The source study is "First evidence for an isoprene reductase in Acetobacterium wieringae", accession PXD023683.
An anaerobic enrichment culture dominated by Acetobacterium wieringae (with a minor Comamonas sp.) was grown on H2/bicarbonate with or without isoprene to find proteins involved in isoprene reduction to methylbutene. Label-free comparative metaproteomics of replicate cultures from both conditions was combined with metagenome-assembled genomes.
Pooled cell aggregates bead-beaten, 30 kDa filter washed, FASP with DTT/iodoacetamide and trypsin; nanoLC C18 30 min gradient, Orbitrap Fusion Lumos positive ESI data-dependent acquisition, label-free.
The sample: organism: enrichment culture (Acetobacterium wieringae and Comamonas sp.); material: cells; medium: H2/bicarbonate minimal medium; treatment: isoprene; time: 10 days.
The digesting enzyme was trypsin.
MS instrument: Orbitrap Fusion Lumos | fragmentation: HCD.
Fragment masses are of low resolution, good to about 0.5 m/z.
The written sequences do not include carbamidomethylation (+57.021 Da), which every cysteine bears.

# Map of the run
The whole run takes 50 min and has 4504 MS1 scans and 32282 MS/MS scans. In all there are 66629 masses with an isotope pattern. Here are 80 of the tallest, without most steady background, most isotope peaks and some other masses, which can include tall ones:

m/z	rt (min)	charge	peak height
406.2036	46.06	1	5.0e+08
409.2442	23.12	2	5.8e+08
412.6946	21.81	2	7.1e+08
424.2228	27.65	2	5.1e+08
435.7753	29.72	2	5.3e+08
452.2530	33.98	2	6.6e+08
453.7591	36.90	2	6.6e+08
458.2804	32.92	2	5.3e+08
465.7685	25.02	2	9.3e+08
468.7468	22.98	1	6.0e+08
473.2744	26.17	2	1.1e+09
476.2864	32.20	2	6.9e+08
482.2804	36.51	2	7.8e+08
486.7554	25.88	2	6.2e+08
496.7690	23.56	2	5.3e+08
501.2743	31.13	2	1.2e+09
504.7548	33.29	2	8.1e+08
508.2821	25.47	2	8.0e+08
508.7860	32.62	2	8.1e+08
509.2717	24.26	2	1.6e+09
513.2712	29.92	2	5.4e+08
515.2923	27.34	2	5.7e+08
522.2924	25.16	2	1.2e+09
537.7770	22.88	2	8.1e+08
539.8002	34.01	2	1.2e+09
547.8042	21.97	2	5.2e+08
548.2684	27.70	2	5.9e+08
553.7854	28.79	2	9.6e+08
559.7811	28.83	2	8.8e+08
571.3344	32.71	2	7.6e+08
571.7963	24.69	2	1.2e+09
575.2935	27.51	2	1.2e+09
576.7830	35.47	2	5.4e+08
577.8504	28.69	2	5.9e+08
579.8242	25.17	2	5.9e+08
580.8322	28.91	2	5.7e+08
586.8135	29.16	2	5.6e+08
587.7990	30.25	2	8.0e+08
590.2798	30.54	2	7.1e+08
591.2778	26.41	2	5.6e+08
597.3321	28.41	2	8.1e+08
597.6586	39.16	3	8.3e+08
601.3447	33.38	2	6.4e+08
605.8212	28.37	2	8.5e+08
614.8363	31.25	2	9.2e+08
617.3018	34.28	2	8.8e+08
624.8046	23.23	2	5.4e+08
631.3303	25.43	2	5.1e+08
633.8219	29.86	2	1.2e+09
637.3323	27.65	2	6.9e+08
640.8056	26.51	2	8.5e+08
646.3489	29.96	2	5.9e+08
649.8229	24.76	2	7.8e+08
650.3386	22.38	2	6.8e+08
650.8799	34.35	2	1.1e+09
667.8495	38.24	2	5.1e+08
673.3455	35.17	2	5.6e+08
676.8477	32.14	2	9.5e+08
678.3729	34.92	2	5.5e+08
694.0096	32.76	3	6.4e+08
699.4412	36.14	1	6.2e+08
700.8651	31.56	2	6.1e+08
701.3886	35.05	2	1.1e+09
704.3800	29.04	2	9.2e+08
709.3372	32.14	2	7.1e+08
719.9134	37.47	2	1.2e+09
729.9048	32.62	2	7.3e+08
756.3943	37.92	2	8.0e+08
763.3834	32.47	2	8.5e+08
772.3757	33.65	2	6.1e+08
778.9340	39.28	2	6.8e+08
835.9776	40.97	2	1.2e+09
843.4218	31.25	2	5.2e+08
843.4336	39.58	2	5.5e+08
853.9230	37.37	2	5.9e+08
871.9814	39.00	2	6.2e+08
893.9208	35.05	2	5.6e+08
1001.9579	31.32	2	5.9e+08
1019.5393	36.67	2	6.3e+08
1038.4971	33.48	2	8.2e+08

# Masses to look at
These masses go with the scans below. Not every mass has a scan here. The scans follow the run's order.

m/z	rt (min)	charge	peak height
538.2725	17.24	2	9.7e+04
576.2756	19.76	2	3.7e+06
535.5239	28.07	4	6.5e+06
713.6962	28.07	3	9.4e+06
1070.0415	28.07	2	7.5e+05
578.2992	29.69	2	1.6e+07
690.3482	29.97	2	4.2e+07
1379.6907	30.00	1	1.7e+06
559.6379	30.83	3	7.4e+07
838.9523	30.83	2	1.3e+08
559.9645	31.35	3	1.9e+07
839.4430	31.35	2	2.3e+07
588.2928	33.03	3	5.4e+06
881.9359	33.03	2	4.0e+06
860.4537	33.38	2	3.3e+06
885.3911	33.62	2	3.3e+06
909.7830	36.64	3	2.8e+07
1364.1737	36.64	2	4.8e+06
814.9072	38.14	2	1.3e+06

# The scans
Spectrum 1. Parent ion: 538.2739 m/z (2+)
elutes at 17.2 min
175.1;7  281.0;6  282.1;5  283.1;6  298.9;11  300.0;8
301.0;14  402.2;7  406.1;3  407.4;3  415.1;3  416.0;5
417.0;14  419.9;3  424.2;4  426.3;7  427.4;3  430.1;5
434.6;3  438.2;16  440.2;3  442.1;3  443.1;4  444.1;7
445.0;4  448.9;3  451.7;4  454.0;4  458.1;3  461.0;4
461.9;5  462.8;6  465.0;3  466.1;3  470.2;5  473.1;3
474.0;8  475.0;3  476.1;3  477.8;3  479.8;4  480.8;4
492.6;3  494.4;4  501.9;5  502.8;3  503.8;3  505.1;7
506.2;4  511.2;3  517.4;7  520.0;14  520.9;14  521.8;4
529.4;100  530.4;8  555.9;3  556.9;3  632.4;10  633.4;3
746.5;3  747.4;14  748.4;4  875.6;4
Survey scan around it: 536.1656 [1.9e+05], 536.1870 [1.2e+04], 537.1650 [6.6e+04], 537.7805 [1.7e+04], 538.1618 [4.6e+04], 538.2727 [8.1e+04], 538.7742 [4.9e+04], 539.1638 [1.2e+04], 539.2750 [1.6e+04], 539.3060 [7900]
Marked peaks:
- 175.1: y1 +R
- 402.2: y3 +VK
- 517.4: y4 +D
- 632.4: y5 +N[Deamidated]
- 747.4: y6 +D
- 875.6: y7 +K
- 438.2: y7 2+
- 474.0: y8 2+ +A
- 426.3: b4-H2O
- 301.0: a3
- 529.4: prec-H2O 2+
- 633.4: y5 13C
- 748.4: y6 13C
Ranked matches:
  EAKDN[Deamidated]DVKR	98%

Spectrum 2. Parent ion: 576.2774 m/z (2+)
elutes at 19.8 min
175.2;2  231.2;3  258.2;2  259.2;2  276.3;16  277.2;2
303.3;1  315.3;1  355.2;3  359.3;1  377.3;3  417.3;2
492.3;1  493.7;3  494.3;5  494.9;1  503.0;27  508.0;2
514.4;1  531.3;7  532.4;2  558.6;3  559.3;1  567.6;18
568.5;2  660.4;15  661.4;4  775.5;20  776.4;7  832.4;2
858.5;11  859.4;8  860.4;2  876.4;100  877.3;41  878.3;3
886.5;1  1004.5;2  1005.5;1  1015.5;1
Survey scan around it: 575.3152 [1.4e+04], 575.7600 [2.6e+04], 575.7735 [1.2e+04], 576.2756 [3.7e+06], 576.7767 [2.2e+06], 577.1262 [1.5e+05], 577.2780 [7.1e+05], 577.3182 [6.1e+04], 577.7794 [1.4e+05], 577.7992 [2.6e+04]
Marked peaks:
- 175.2: y1 +R
- 303.3: y2 +Q
- 417.3: y3 +N
- 531.3: y4 +N
- 660.4: y5 +E
- 775.5: y6 +D
- 876.4: y7 +T
- 1004.5: y8 +K
- 503.0: y8 2+
- 276.3: b2 +FK
- 377.3: b3 +T
- 492.3: b4 +D
- 858.5: y7-H2O
- 258.2: b2-H2O
- 259.2: b2-NH3
- 359.3: b3-H2O
- 832.4: b7-NH3
- 567.6: prec-H2O 2+
- 532.4: y4 13C
- 661.4: y5 13C
- 776.4: y6 13C
- 877.3: y7 13C
- 1005.5: y8 13C
Ranked matches:
  FKTDENNQR	99%

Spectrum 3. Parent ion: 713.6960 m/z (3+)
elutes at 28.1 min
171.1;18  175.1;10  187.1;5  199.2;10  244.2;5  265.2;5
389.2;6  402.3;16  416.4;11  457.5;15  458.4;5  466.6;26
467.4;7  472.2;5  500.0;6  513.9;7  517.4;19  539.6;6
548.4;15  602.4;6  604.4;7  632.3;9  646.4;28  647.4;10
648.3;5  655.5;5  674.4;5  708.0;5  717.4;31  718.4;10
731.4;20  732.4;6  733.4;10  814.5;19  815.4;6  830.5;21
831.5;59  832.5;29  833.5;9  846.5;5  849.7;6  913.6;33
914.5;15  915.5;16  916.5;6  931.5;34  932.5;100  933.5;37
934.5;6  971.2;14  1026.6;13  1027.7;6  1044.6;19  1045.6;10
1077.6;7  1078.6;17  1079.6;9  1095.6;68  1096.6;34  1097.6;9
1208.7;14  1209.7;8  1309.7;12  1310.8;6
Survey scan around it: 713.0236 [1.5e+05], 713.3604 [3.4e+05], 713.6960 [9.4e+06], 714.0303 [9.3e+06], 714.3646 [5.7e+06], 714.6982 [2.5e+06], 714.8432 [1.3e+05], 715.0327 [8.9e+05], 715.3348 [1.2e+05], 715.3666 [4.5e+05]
Marked peaks:
- 175.1: y1 +R
- 402.3: y3 +VK
- 517.4: y4 +D
- 646.4: y5 +E
- 717.4: y6 +A
- 831.5: y7 +N
- 932.5: y8 +T
- 1095.6: y9 +Y
- 548.4: y9 2+
- 1208.7: y10 +I
- 1309.7: y11 +T
- 849.7: y14 2+ +CEV
- 913.6: y15 2+ +K
- 971.2: y16 2+ +D
- 199.2: b2 +VV
- 602.4: b5 +DKC
- 731.4: b6 +E
- 830.5: b7 +V
- 931.5: b8 +T
- 466.6: b8 2+
- 1044.6: b9 +I
- 604.4: b10 2+ +Y
- 814.5: y7-NH3
- 915.5: y8-NH3
- 1077.6: y9-H2O
- 1078.6: y9-NH3
- 1026.6: b9-H2O
- 513.9: b9-H2O 2+
- 171.1: a2
- 708.0: prec-H2O 3+
- 647.4: y5 13C
- 718.4: y6 13C
- 732.4: b6 13C
- 815.4: y7-NH3 13C
- 832.5: y7 13C
- 916.5: y8-NH3 13C
- 933.5: y8 13C
- 1027.7: b9-H2O 13C
- 1045.6: b9 13C
- 1079.6: y9-NH3 13C
- 1096.6: y9 13C
- 1209.7: y10 13C
- 1310.8: y11 13C
Ranked matches:
  VVDKCEVTIYTNAEDVKR	99%

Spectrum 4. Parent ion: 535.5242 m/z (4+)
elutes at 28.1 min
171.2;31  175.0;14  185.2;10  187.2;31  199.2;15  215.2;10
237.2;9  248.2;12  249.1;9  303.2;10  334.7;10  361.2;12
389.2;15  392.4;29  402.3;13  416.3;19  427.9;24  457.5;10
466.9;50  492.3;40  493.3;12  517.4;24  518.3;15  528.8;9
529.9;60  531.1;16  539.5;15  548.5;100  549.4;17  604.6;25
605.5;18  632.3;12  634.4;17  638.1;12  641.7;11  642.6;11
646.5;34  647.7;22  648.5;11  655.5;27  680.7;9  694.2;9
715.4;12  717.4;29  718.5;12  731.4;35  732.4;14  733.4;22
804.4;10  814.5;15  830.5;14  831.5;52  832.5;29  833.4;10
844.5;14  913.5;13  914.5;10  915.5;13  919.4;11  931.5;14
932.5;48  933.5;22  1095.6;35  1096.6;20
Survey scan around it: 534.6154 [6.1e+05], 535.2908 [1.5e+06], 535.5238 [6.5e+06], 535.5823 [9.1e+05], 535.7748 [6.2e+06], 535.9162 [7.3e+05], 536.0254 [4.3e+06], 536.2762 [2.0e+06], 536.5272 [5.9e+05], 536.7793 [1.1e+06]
The same neutral mass as scan 3, in a different charge state and at about the same time. The peaks in common include that scan's y3, y4, y5, y6, y7, y8, y9 and y9 2+.
Marked peaks:
- 175.0: y1 +R
- 303.2: y2 +K
- 402.3: y3 +V
- 517.4: y4 +D
- 646.5: y5 +E
- 717.4: y6 +A
- 831.5: y7 +N
- 932.5: y8 +T
- 1095.6: y9 +Y
- 548.5: y9 2+
- 655.5: y11 2+ +TI
- 199.2: b2 +VV
- 731.4: b6
- 830.5: b7 +V
- 931.5: b8 +T
- 915.5: y8-NH3
- 171.2: a2
- 913.5: y15 2+ or b8-H2O
- 718.5: y6 13C
- 732.4: b6 13C
- 832.5: y7 13C
- 933.5: y8 13C
- 1096.6: y9 13C
Ranked matches:
  VVDKCEVTIYTNAEDVKR	99%

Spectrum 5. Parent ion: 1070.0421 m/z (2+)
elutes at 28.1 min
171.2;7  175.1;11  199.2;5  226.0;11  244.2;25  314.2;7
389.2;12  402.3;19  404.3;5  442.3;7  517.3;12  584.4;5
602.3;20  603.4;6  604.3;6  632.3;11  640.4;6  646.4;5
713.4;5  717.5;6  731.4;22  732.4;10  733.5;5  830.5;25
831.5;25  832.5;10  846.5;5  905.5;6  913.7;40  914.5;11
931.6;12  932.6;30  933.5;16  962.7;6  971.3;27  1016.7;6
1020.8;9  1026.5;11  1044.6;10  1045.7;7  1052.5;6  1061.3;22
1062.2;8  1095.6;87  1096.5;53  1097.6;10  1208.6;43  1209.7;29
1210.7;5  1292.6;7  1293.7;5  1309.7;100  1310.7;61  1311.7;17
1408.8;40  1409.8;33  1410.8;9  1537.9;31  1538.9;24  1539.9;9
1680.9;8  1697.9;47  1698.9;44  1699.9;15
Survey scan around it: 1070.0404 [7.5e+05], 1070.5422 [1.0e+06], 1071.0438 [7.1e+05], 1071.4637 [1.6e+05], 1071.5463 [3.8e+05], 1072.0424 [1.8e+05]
The same neutral mass as scan 4, in a different charge state and at about the same time. Shared peaks include scan 4's y1, y3, y4, y5, y6, y7, y8 and y9.
Marked peaks:
- 175.1: y1 +R
- 402.3: y3 +VK
- 517.3: y4 +D
- 646.4: y5 +E
- 717.5: y6 +A
- 831.5: y7 +N
- 932.6: y8 +T
- 1095.6: y9 +Y
- 1208.6: y10 +I
- 1309.7: y11 +T
- 1408.8: y12 +V
- 1537.9: y13 +E
- 1697.9: y14 +C
- 913.7: y15 2+ +K
- 971.3: y16 2+ +D
- 1020.8: y17 2+ +V
- 199.2: b2 +VV
- 314.2: b3 +D
- 442.3: b4 +K
- 602.3: b5 +C
- 731.4: b6 +E
- 830.5: b7 +V
- 931.6: b8 +T
- 1044.6: b9 +I
- 1292.6: y11-NH3
- 1680.9: y14-NH3
- 584.4: b5-H2O
- 713.4: b6-H2O
- 1026.5: b9-H2O
- 171.2: a2
- 1016.7: a9
- 1061.3: prec-H2O 2+
- 603.4: b5 13C
- 732.4: b6 13C
- 832.5: y7 13C
- 933.5: y8 13C
- 1045.7: b9 13C
- 1096.5: y9 13C
- 1209.7: y10 13C
- 1293.7: y11-NH3 13C
- 1310.7: y11 13C
- 1409.8: y12 13C
- 1538.9: y13 13C
- 1698.9: y14 13C
Ranked matches:
  VVDKCEVTIYTNAEDVKR	99%

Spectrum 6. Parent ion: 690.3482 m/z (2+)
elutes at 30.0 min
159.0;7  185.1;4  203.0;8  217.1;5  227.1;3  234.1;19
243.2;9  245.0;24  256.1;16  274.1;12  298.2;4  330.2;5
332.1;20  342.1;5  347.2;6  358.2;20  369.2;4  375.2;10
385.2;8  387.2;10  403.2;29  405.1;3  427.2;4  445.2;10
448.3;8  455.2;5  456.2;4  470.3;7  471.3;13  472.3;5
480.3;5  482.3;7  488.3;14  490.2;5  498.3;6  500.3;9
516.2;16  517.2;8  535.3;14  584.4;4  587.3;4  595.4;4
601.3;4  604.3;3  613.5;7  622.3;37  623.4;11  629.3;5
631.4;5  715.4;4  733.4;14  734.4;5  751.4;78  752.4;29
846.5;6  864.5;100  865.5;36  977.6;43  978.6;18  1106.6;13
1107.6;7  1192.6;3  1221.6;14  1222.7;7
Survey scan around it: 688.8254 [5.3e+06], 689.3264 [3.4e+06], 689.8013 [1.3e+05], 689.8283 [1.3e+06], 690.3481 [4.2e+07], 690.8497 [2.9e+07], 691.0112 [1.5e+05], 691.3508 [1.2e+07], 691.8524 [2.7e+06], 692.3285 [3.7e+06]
Marked peaks:
- 234.1: y2 +SK
- 347.2: y3 +I
- 448.3: y4 +T
- 535.3: y5 +S
- 622.3: y6 +S
- 751.4: y7 +E
- 864.5: y8 +L
- 977.6: y9 +L
- 1106.6: y10 +E
- 1221.6: y11 +D
- 159.0: b2 +AS
- 274.1: b3 +D
- 403.2: b4 +E
- 516.2: b5 +L
- 629.3: b6 +L
- 217.1: y2-NH3
- 330.2: y3-NH3
- 604.3: y6-H2O
- 733.4: y7-H2O
- 846.5: y8-H2O
- 480.3: y9-H2O 2+
- 256.1: b3-H2O
- 385.2: b4-H2O
- 498.3: b5-H2O
- 375.2: a4
- 488.3: a5
- 601.3: a6
- 623.4: y6 13C
- 752.4: y7 13C
- 865.5: y8 13C
- 978.6: y9 13C
- 1107.6: y10 13C
- 1222.7: y11 13C
Ranked matches:
  ASDELLESSTISK	99%

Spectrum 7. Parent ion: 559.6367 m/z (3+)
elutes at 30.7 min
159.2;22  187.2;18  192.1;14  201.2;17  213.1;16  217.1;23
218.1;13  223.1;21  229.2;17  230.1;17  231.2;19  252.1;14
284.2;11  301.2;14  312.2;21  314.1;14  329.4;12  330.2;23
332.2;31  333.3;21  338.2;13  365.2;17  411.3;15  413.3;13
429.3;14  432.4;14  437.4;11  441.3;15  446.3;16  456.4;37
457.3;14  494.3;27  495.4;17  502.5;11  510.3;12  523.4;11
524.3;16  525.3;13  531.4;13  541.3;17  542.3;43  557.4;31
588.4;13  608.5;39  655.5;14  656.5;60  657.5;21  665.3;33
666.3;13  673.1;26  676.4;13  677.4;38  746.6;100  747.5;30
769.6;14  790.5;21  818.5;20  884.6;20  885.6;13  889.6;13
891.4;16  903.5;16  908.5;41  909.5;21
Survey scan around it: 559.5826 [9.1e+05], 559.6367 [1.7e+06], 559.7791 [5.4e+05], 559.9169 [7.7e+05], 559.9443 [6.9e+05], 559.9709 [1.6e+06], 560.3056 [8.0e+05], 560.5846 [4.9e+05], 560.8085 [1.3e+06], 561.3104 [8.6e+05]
Marked peaks:
- 456.4: y4
- 557.4: y5 +T
- 656.5: y6 +V
- 769.6: y7 +I
- 884.6: y8 +D
- 252.1: b2 +NH
- 365.2: b3 +I
- 494.3: b4 +E
- 665.3: b6 +NG
- 908.5: b8 +QD
- 457.3: y4 13C
- 657.5: y6 13C
- 666.3: b6 13C
- 885.6: y8 13C
- 909.5: b8 13C
Ranked matches:
  NHIENGQDIVTPLVK	99%

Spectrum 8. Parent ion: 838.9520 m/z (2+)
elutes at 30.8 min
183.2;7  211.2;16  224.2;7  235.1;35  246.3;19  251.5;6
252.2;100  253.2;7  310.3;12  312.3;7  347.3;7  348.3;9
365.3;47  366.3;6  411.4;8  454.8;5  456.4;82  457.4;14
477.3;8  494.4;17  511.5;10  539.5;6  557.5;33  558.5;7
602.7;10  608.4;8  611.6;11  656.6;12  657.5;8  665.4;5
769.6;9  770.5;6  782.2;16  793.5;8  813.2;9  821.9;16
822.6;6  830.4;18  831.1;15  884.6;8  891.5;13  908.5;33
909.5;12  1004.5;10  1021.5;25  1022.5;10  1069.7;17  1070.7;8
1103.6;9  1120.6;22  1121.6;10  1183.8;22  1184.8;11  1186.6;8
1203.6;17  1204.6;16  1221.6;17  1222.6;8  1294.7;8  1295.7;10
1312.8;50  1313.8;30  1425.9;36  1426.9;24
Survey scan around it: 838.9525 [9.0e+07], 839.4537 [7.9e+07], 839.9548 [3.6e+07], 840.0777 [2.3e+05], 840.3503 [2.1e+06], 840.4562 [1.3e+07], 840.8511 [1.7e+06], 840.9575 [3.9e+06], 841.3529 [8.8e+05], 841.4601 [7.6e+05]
Same neutral mass as scan 7, in a different charge state and at about the same time. Shared peaks include that scan's b4, b6, b8, y4, y5, y6, y7 and y8.
Marked peaks:
- 246.3: y2 +VK
- 456.4: y4 +PL
- 557.5: y5 +T
- 656.6: y6 +V
- 769.6: y7 +I
- 884.6: y8 +D
- 1069.7: y10 +GQ
- 1183.8: y11 +N
- 1312.8: y12 +E
- 1425.9: y13 +I
- 782.2: y14 2+ +H
- 252.2: b2 +NH
- 365.3: b3 +I
- 494.4: b4 +E
- 608.4: b5 +N
- 665.4: b6 +G
- 793.5: b7 +Q
- 908.5: b8 +D
- 454.8: b8 2+
- 1021.5: b9 +I
- 511.5: b9 2+
- 1120.6: b10 +V
- 1221.6: b11 +T
- 611.6: b11 2+
- 539.5: y5-H2O
- 1294.7: y12-H2O
- 1295.7: y12-NH3
- 235.1: b2-NH3
- 347.3: b3-H2O
- 348.3: b3-NH3
- 477.3: b4-NH3
- 891.5: b8-NH3
- 1004.5: b9-NH3
- 1103.6: b10-NH3
- 1203.6: b11-H2O
- 224.2: a2
- 366.3: b3 13C
- 457.4: y4 13C
- 558.5: y5 13C
- 770.5: y7 13C
- 909.5: b8 13C
- 1022.5: b9 13C
- 1070.7: y10 13C
- 1121.6: b10 13C
- 1184.8: y11 13C
- 1222.6: b11 13C
- 1313.8: y12 13C
- 1426.9: y13 13C
Ranked matches:
  NHIENGQDIVTPLVK	99%

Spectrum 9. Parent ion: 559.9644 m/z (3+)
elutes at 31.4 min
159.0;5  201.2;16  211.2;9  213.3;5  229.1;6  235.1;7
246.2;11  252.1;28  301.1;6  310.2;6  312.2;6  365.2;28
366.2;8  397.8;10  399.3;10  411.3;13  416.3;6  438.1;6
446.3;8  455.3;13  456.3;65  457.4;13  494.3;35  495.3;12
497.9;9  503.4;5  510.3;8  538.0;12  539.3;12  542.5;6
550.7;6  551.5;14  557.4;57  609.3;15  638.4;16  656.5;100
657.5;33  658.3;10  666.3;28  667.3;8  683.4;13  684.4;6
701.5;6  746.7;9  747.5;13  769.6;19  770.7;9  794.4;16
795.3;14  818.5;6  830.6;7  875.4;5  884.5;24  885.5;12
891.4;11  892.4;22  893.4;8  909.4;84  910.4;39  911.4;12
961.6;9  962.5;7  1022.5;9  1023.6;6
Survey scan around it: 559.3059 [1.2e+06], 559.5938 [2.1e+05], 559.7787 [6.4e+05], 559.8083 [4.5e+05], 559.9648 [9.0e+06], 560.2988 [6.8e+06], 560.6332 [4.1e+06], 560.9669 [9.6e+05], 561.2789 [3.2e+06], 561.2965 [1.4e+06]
Against scan 8, the neutral mass is about 0.98 Da heavier. Shared peaks include scan 8's b3, b4, y2, y4, y5, y6, y7 and y8.
Marked peaks:
- 246.2: y2 +VK
- 456.3: y4 +PL
- 557.4: y5 +T
- 656.5: y6 +V
- 769.6: y7 +I
- 884.5: y8 +D
- 252.1: b2 +NH
- 365.2: b3 +I
- 494.3: b4 +E
- 609.3: b5 +N[Deamidated]
- 666.3: b6 +G
- 794.4: b7 +Q
- 397.8: b7 2+
- 909.4: b8 +D
- 455.3: b8 2+
- 1022.5: b9 +I
- 497.9: y9-H2O 2+
- 235.1: b2-NH3
- 891.4: b8-H2O
- 892.4: b8-NH3
- 446.3: b8-H2O 2+
- 638.4: y6-H2O or a6
- 366.2: b3 13C
- 457.4: y4 13C
- 495.3: b4 13C
- 667.3: b6 13C
- 770.7: y7 13C
- 885.5: y8 13C
- 893.4: b8-NH3 13C
- 910.4: b8 13C
- 1023.6: b9 13C
Ranked matches:
  NHIEN[Deamidated]GQDIVTPLVK	95%

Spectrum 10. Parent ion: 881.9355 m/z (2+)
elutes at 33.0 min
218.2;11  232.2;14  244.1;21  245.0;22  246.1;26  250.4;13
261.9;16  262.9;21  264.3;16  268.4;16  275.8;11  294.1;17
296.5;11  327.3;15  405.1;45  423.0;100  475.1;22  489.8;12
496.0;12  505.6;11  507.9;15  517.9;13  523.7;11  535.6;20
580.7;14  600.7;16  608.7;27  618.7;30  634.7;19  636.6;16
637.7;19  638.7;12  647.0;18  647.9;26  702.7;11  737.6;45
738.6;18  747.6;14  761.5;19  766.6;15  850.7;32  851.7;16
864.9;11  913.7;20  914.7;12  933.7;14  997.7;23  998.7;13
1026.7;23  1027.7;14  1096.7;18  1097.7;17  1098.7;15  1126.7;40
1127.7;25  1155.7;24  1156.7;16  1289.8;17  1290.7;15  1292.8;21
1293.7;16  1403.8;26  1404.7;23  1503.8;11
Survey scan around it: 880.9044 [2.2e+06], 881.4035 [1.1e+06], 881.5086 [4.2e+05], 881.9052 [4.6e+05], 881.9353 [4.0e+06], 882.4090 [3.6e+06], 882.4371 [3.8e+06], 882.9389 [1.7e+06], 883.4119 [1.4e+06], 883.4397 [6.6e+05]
Marked peaks:
- 637.7: y5
- 766.6: y6 +E
- 913.7: y7 +F
- 1026.7: y8 +L
- 1155.7: y9 +E
- 1292.8: y10 +H
- 647.0: y10 2+
- 737.6: b6
- 850.7: b7 +L
- 997.7: b8 +F
- 1126.7: b9 +E
- 1289.8: b10 +Y
- 1403.8: b11 +N
- 702.7: b11 2+ or y11-H2O 2+
- 738.6: b6 13C
- 851.7: b7 13C
- 914.7: y7 13C
- 998.7: b8 13C
- 1027.7: y8 13C
- 1127.7: b9 13C
- 1156.7: y9 13C
- 1290.7: b10 13C
- 1293.7: y10 13C
- 1404.7: b11 13C
Ranked matches:
  IEVEHELFEYNVNK	99%

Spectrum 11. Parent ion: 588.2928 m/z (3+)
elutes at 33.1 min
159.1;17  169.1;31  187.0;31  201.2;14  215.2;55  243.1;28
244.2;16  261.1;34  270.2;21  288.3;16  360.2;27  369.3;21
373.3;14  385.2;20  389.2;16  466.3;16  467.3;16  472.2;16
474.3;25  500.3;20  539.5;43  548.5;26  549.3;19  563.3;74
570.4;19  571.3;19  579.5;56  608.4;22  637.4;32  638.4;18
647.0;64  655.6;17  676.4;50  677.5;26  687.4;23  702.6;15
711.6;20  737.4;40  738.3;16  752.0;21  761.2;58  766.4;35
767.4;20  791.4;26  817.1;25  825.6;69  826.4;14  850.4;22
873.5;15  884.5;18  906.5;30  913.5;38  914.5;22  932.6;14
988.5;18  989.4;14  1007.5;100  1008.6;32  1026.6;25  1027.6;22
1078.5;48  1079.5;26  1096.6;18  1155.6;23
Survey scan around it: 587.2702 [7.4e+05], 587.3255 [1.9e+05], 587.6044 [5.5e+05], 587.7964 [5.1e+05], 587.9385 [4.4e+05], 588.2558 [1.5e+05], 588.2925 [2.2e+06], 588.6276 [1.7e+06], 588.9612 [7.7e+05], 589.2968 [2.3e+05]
Same neutral mass as scan 10, at another charge and at about the same time. Shared peaks include scan 10's b6, b7, y5, y6, y7, y8, y9 and y10 2+.
Marked peaks:
- 261.1: y2 +NK
- 360.2: y3 +V
- 474.3: y4 +N
- 637.4: y5 +Y
- 766.4: y6 +E
- 913.5: y7 +F
- 1026.6: y8 +L
- 1155.6: y9 +E
- 647.0: y10 2+ +H
- 711.6: y11 2+ +E
- 761.2: y12 2+ +V
- 825.6: y13 2+ +E
- 243.1: b2 +IE
- 608.4: b5 +VEH
- 737.4: b6 +E
- 369.3: b6 2+
- 850.4: b7 +L
- 215.2: a2
- 702.6: b11 2+ or y11-H2O 2+
- 752.0: b12 2+ or y12-H2O 2+
- 738.3: b6 13C
- 767.4: y6 13C
- 914.5: y7 13C
Ranked matches:
  IEVEHELFEYNVNK	99%

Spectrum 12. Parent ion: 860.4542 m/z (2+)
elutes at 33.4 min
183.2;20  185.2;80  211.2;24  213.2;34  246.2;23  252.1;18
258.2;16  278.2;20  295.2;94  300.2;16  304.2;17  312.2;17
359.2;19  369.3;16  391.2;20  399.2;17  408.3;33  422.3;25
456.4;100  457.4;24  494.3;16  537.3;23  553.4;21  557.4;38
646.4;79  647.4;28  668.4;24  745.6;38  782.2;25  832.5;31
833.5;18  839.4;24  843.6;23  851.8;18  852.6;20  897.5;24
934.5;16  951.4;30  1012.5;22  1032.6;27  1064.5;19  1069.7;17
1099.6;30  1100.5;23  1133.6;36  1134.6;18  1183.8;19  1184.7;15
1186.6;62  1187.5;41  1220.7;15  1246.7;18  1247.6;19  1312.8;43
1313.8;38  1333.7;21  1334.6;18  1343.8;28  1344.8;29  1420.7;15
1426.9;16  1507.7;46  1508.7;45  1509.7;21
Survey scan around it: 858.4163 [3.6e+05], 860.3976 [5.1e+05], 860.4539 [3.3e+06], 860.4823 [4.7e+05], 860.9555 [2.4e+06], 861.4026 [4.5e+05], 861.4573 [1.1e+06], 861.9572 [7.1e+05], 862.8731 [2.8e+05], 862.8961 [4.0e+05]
Relative to scan 8, this peptide measures about 43.00 Da heavier. Shared peaks include scan 8's y2, y4, y5, y10, y11, y12 and y14 2+. Shifted by that mass: scan 8's b2 to 295.2, b3 to 408.3, b4 to 537.3, b8 to 951.4, b9 to 1064.5.
Marked peaks:
- 246.2: y2 +VK
- 359.2: y3 +L
- 456.4: y4 +P
- 557.4: y5 +T
- 1012.5: y9
- 1069.7: y10 +G
- 1183.8: y11 +N
- 1312.8: y12 +E
- 782.2: y14 2+ +HI
- 295.2: b2 +[Carbamyl]-NH
- 408.3: b3 +I
- 537.3: b4 +E
- 951.4: b8
- 1064.5: b9 +I
- 278.2: b2-NH3
- 391.2: b3-NH3
- 934.5: b8-NH3
- 1246.7: b11-H2O
- 1247.6: b11-NH3
- 1343.8: b12-H2O
- 1344.8: b12-NH3
- 1333.7: a12
- 851.8: prec-H2O 2+
- 457.4: y4 13C
- 1184.7: y11 13C
- 1313.8: y12 13C
Ranked matches:
  [Carbamyl]-NHIENGQDIVTPLVK	65%
  other	35%

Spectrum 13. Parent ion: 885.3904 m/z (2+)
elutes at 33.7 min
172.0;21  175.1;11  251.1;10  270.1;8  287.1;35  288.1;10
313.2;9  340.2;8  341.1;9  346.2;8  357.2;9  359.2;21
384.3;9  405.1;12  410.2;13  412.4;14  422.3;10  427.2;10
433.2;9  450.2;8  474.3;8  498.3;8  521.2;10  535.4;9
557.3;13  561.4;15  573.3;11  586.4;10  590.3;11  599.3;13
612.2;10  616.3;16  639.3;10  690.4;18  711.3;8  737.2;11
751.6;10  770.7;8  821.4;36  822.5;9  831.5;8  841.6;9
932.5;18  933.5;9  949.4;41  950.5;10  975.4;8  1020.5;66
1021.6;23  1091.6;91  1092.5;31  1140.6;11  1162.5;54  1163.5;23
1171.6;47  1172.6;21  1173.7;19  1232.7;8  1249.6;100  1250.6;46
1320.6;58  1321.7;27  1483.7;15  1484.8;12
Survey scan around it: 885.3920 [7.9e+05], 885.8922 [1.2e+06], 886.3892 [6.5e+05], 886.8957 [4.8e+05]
Marked peaks:
- 175.1: y1 +R
- 359.2: y3 +IA
- 474.3: y4 +D
- 561.4: y5 +S
- 690.4: y6 +E
- 1020.5: y9 +AQM
- 1091.6: y10 +A
- 1162.5: y11 +A
- 1249.6: y12 +S
- 1320.6: y13 +A
- 1483.7: y14 +Y
- 172.0: b2 +NG
- 287.1: b3 +D
- 450.2: b4 +Y
- 521.2: b5 +A
- 270.1: b3-NH3
- 433.2: b4-NH3
- 590.3: b6-H2O
- 422.3: a4
- 821.4: y7 or b9
- 949.4: y8 or b10
- 1021.6: y9 13C
- 1092.5: y10 13C
- 1163.5: y11 13C
- 1250.6: y12 13C
- 1321.7: y13 13C
- 1484.8: y14 13C
Ranked matches:
  NGDYASAAAQMESDIAR	99%

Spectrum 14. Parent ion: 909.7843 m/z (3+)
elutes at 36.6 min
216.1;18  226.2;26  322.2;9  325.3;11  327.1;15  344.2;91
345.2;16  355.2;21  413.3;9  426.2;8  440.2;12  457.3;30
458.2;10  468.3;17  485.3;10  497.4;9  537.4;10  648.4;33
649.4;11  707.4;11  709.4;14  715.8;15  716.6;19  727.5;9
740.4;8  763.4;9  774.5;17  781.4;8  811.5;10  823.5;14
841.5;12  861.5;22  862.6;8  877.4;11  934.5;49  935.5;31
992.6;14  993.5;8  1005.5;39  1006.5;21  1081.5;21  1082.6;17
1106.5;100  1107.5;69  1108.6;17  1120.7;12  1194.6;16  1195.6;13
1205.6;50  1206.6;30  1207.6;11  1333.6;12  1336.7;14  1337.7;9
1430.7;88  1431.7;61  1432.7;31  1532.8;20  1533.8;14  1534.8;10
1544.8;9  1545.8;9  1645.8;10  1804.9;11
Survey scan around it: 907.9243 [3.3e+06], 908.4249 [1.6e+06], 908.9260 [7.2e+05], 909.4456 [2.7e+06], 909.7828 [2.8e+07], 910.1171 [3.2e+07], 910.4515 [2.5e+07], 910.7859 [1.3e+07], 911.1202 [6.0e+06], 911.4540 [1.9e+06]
Marked peaks:
- 322.2: y2 +FR
- 485.3: y3 +Y
- 648.4: y4 +Y
- 763.4: y5 +D
- 877.4: y6 +N
- 934.5: y7 +G
- 1005.5: y8 +A
- 1106.5: y9 +T
- 1205.6: y10 +V
- 1333.6: y11 +Q
- 1430.7: y12 +P
- 715.8: y12 2+
- 1544.8: y13 +N
- 1645.8: y14 +T
- 823.5: y14 2+
- 216.1: b2 +TN
- 344.2: b3 +Q
- 457.3: b4 +I
- 740.4: b7 +PSV
- 811.5: b8 +A
- 327.1: b3-NH3
- 440.2: b4-NH3
- 1194.6: b23-H2O 2+
- 458.2: b4 13C
- 935.5: y7 13C
- 1006.5: y8 13C
- 1107.5: y9 13C
- 1206.6: y10 13C
- 1431.7: y12 13C
- 1545.8: y13 13C
Ranked matches:
  TNQIPSVALSATNPQVTAGNDYYFR	99%

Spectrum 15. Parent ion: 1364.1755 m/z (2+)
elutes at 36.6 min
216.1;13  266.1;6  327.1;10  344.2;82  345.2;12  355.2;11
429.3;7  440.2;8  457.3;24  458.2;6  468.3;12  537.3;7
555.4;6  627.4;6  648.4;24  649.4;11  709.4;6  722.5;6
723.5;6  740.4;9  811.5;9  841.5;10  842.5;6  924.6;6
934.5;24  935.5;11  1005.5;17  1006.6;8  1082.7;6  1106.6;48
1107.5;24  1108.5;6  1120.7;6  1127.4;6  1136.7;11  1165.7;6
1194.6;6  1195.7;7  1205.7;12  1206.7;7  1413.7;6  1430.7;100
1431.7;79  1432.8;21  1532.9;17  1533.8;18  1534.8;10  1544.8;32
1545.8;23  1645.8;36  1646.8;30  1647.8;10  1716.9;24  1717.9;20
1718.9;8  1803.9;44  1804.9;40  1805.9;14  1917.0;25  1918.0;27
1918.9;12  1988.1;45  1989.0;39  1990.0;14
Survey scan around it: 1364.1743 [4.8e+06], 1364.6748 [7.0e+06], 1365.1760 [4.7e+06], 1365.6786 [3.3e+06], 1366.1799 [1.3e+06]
Same neutral mass as scan 14, in a different charge state and at about the same time. Shared peaks include scan 14's y4, y7, y8, y9, y10, y12, y13 and y14.
Marked peaks:
- 648.4: y4
- 934.5: y7 +GND
- 1005.5: y8 +A
- 1106.6: y9 +T
- 1205.7: y10 +V
- 1430.7: y12 +PQ
- 1544.8: y13 +N
- 1645.8: y14 +T
- 1716.9: y15 +A
- 1803.9: y16 +S
- 1917.0: y17 +L
- 1988.1: y18 +A
- 216.1: b2 +TN
- 344.2: b3 +Q
- 457.3: b4 +I
- 740.4: b7 +PSV
- 811.5: b8 +A
- 924.6: b9 +L
- 1082.7: b11 +SA
- 468.3: y3-NH3
- 1413.7: y12-NH3
- 327.1: b3-NH3
- 440.2: b4-NH3
- 537.3: b5-NH3
- 722.5: b7-H2O
- 723.5: b7-NH3
- 1165.7: b12-H2O
- 429.3: a4
- 458.2: b4 13C
- 649.4: y4 13C
- 935.5: y7 13C
- 1006.6: y8 13C
- 1107.5: y9 13C
- 1206.7: y10 13C
- 1431.7: y12 13C
- 1545.8: y13 13C
- 1646.8: y14 13C
- 1717.9: y15 13C
- 1804.9: y16 13C
- 1918.0: y17 13C
- 1989.0: y18 13C
Ranked matches:
  TNQIPSVALSATNPQVTAGNDYYFR	99%

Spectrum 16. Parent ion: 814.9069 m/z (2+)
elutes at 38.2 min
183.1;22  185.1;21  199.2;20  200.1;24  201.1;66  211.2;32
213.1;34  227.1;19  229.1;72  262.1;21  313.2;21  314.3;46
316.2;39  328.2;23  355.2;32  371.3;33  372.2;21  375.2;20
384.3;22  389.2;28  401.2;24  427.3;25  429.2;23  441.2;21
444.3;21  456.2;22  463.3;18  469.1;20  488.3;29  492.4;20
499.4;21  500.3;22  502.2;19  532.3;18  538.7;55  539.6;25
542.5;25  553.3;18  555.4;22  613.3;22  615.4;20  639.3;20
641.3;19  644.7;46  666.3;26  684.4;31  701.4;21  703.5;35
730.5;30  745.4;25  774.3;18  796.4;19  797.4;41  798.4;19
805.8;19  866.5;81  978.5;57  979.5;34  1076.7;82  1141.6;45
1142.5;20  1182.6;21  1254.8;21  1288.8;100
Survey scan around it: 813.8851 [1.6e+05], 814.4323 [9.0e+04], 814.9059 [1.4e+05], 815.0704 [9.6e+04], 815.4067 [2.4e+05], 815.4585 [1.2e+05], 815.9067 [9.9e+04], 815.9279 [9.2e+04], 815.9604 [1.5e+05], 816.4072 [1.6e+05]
Marked peaks:
- 444.3: y4
- 774.3: y7 +DNT
- 978.5: y9 +GF
- 1141.6: y10 +Y
- 1254.8: y11 +L
- 375.2: b3 +LFN
- 488.3: b4 +L
- 427.3: y4-NH3
- 641.3: y6-H2O
- 805.8: prec-H2O 2+
- 979.5: y9 13C
- 1142.5: y10 13C
Ranked matches:
  LFNLYGFDNTPTAR	90%

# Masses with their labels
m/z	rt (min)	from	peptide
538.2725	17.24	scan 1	EAKDN[Deamidated]DVKR
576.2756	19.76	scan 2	FKTDENNQR
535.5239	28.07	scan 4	VVDKCEVTIYTNAEDVKR
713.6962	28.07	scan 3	VVDKCEVTIYTNAEDVKR
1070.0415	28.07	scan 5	VVDKCEVTIYTNAEDVKR
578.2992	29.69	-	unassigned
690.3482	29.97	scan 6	ASDELLESSTISK
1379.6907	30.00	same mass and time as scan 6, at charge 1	ASDELLESSTISK
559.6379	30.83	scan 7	NHIENGQDIVTPLVK
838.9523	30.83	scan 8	NHIENGQDIVTPLVK
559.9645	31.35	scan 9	NHIEN[Deamidated]GQDIVTPLVK
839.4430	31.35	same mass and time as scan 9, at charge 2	NHIEN[Deamidated]GQDIVTPLVK
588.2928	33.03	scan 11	IEVEHELFEYNVNK
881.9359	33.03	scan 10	IEVEHELFEYNVNK
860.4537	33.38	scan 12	[Carbamyl]-NHIENGQDIVTPLVK (uncertain)
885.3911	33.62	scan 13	NGDYASAAAQMESDIAR
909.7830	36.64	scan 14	TNQIPSVALSATNPQVTAGNDYYFR
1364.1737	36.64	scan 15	TNQIPSVALSATNPQVTAGNDYYFR
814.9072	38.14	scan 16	LFNLYGFDNTPTAR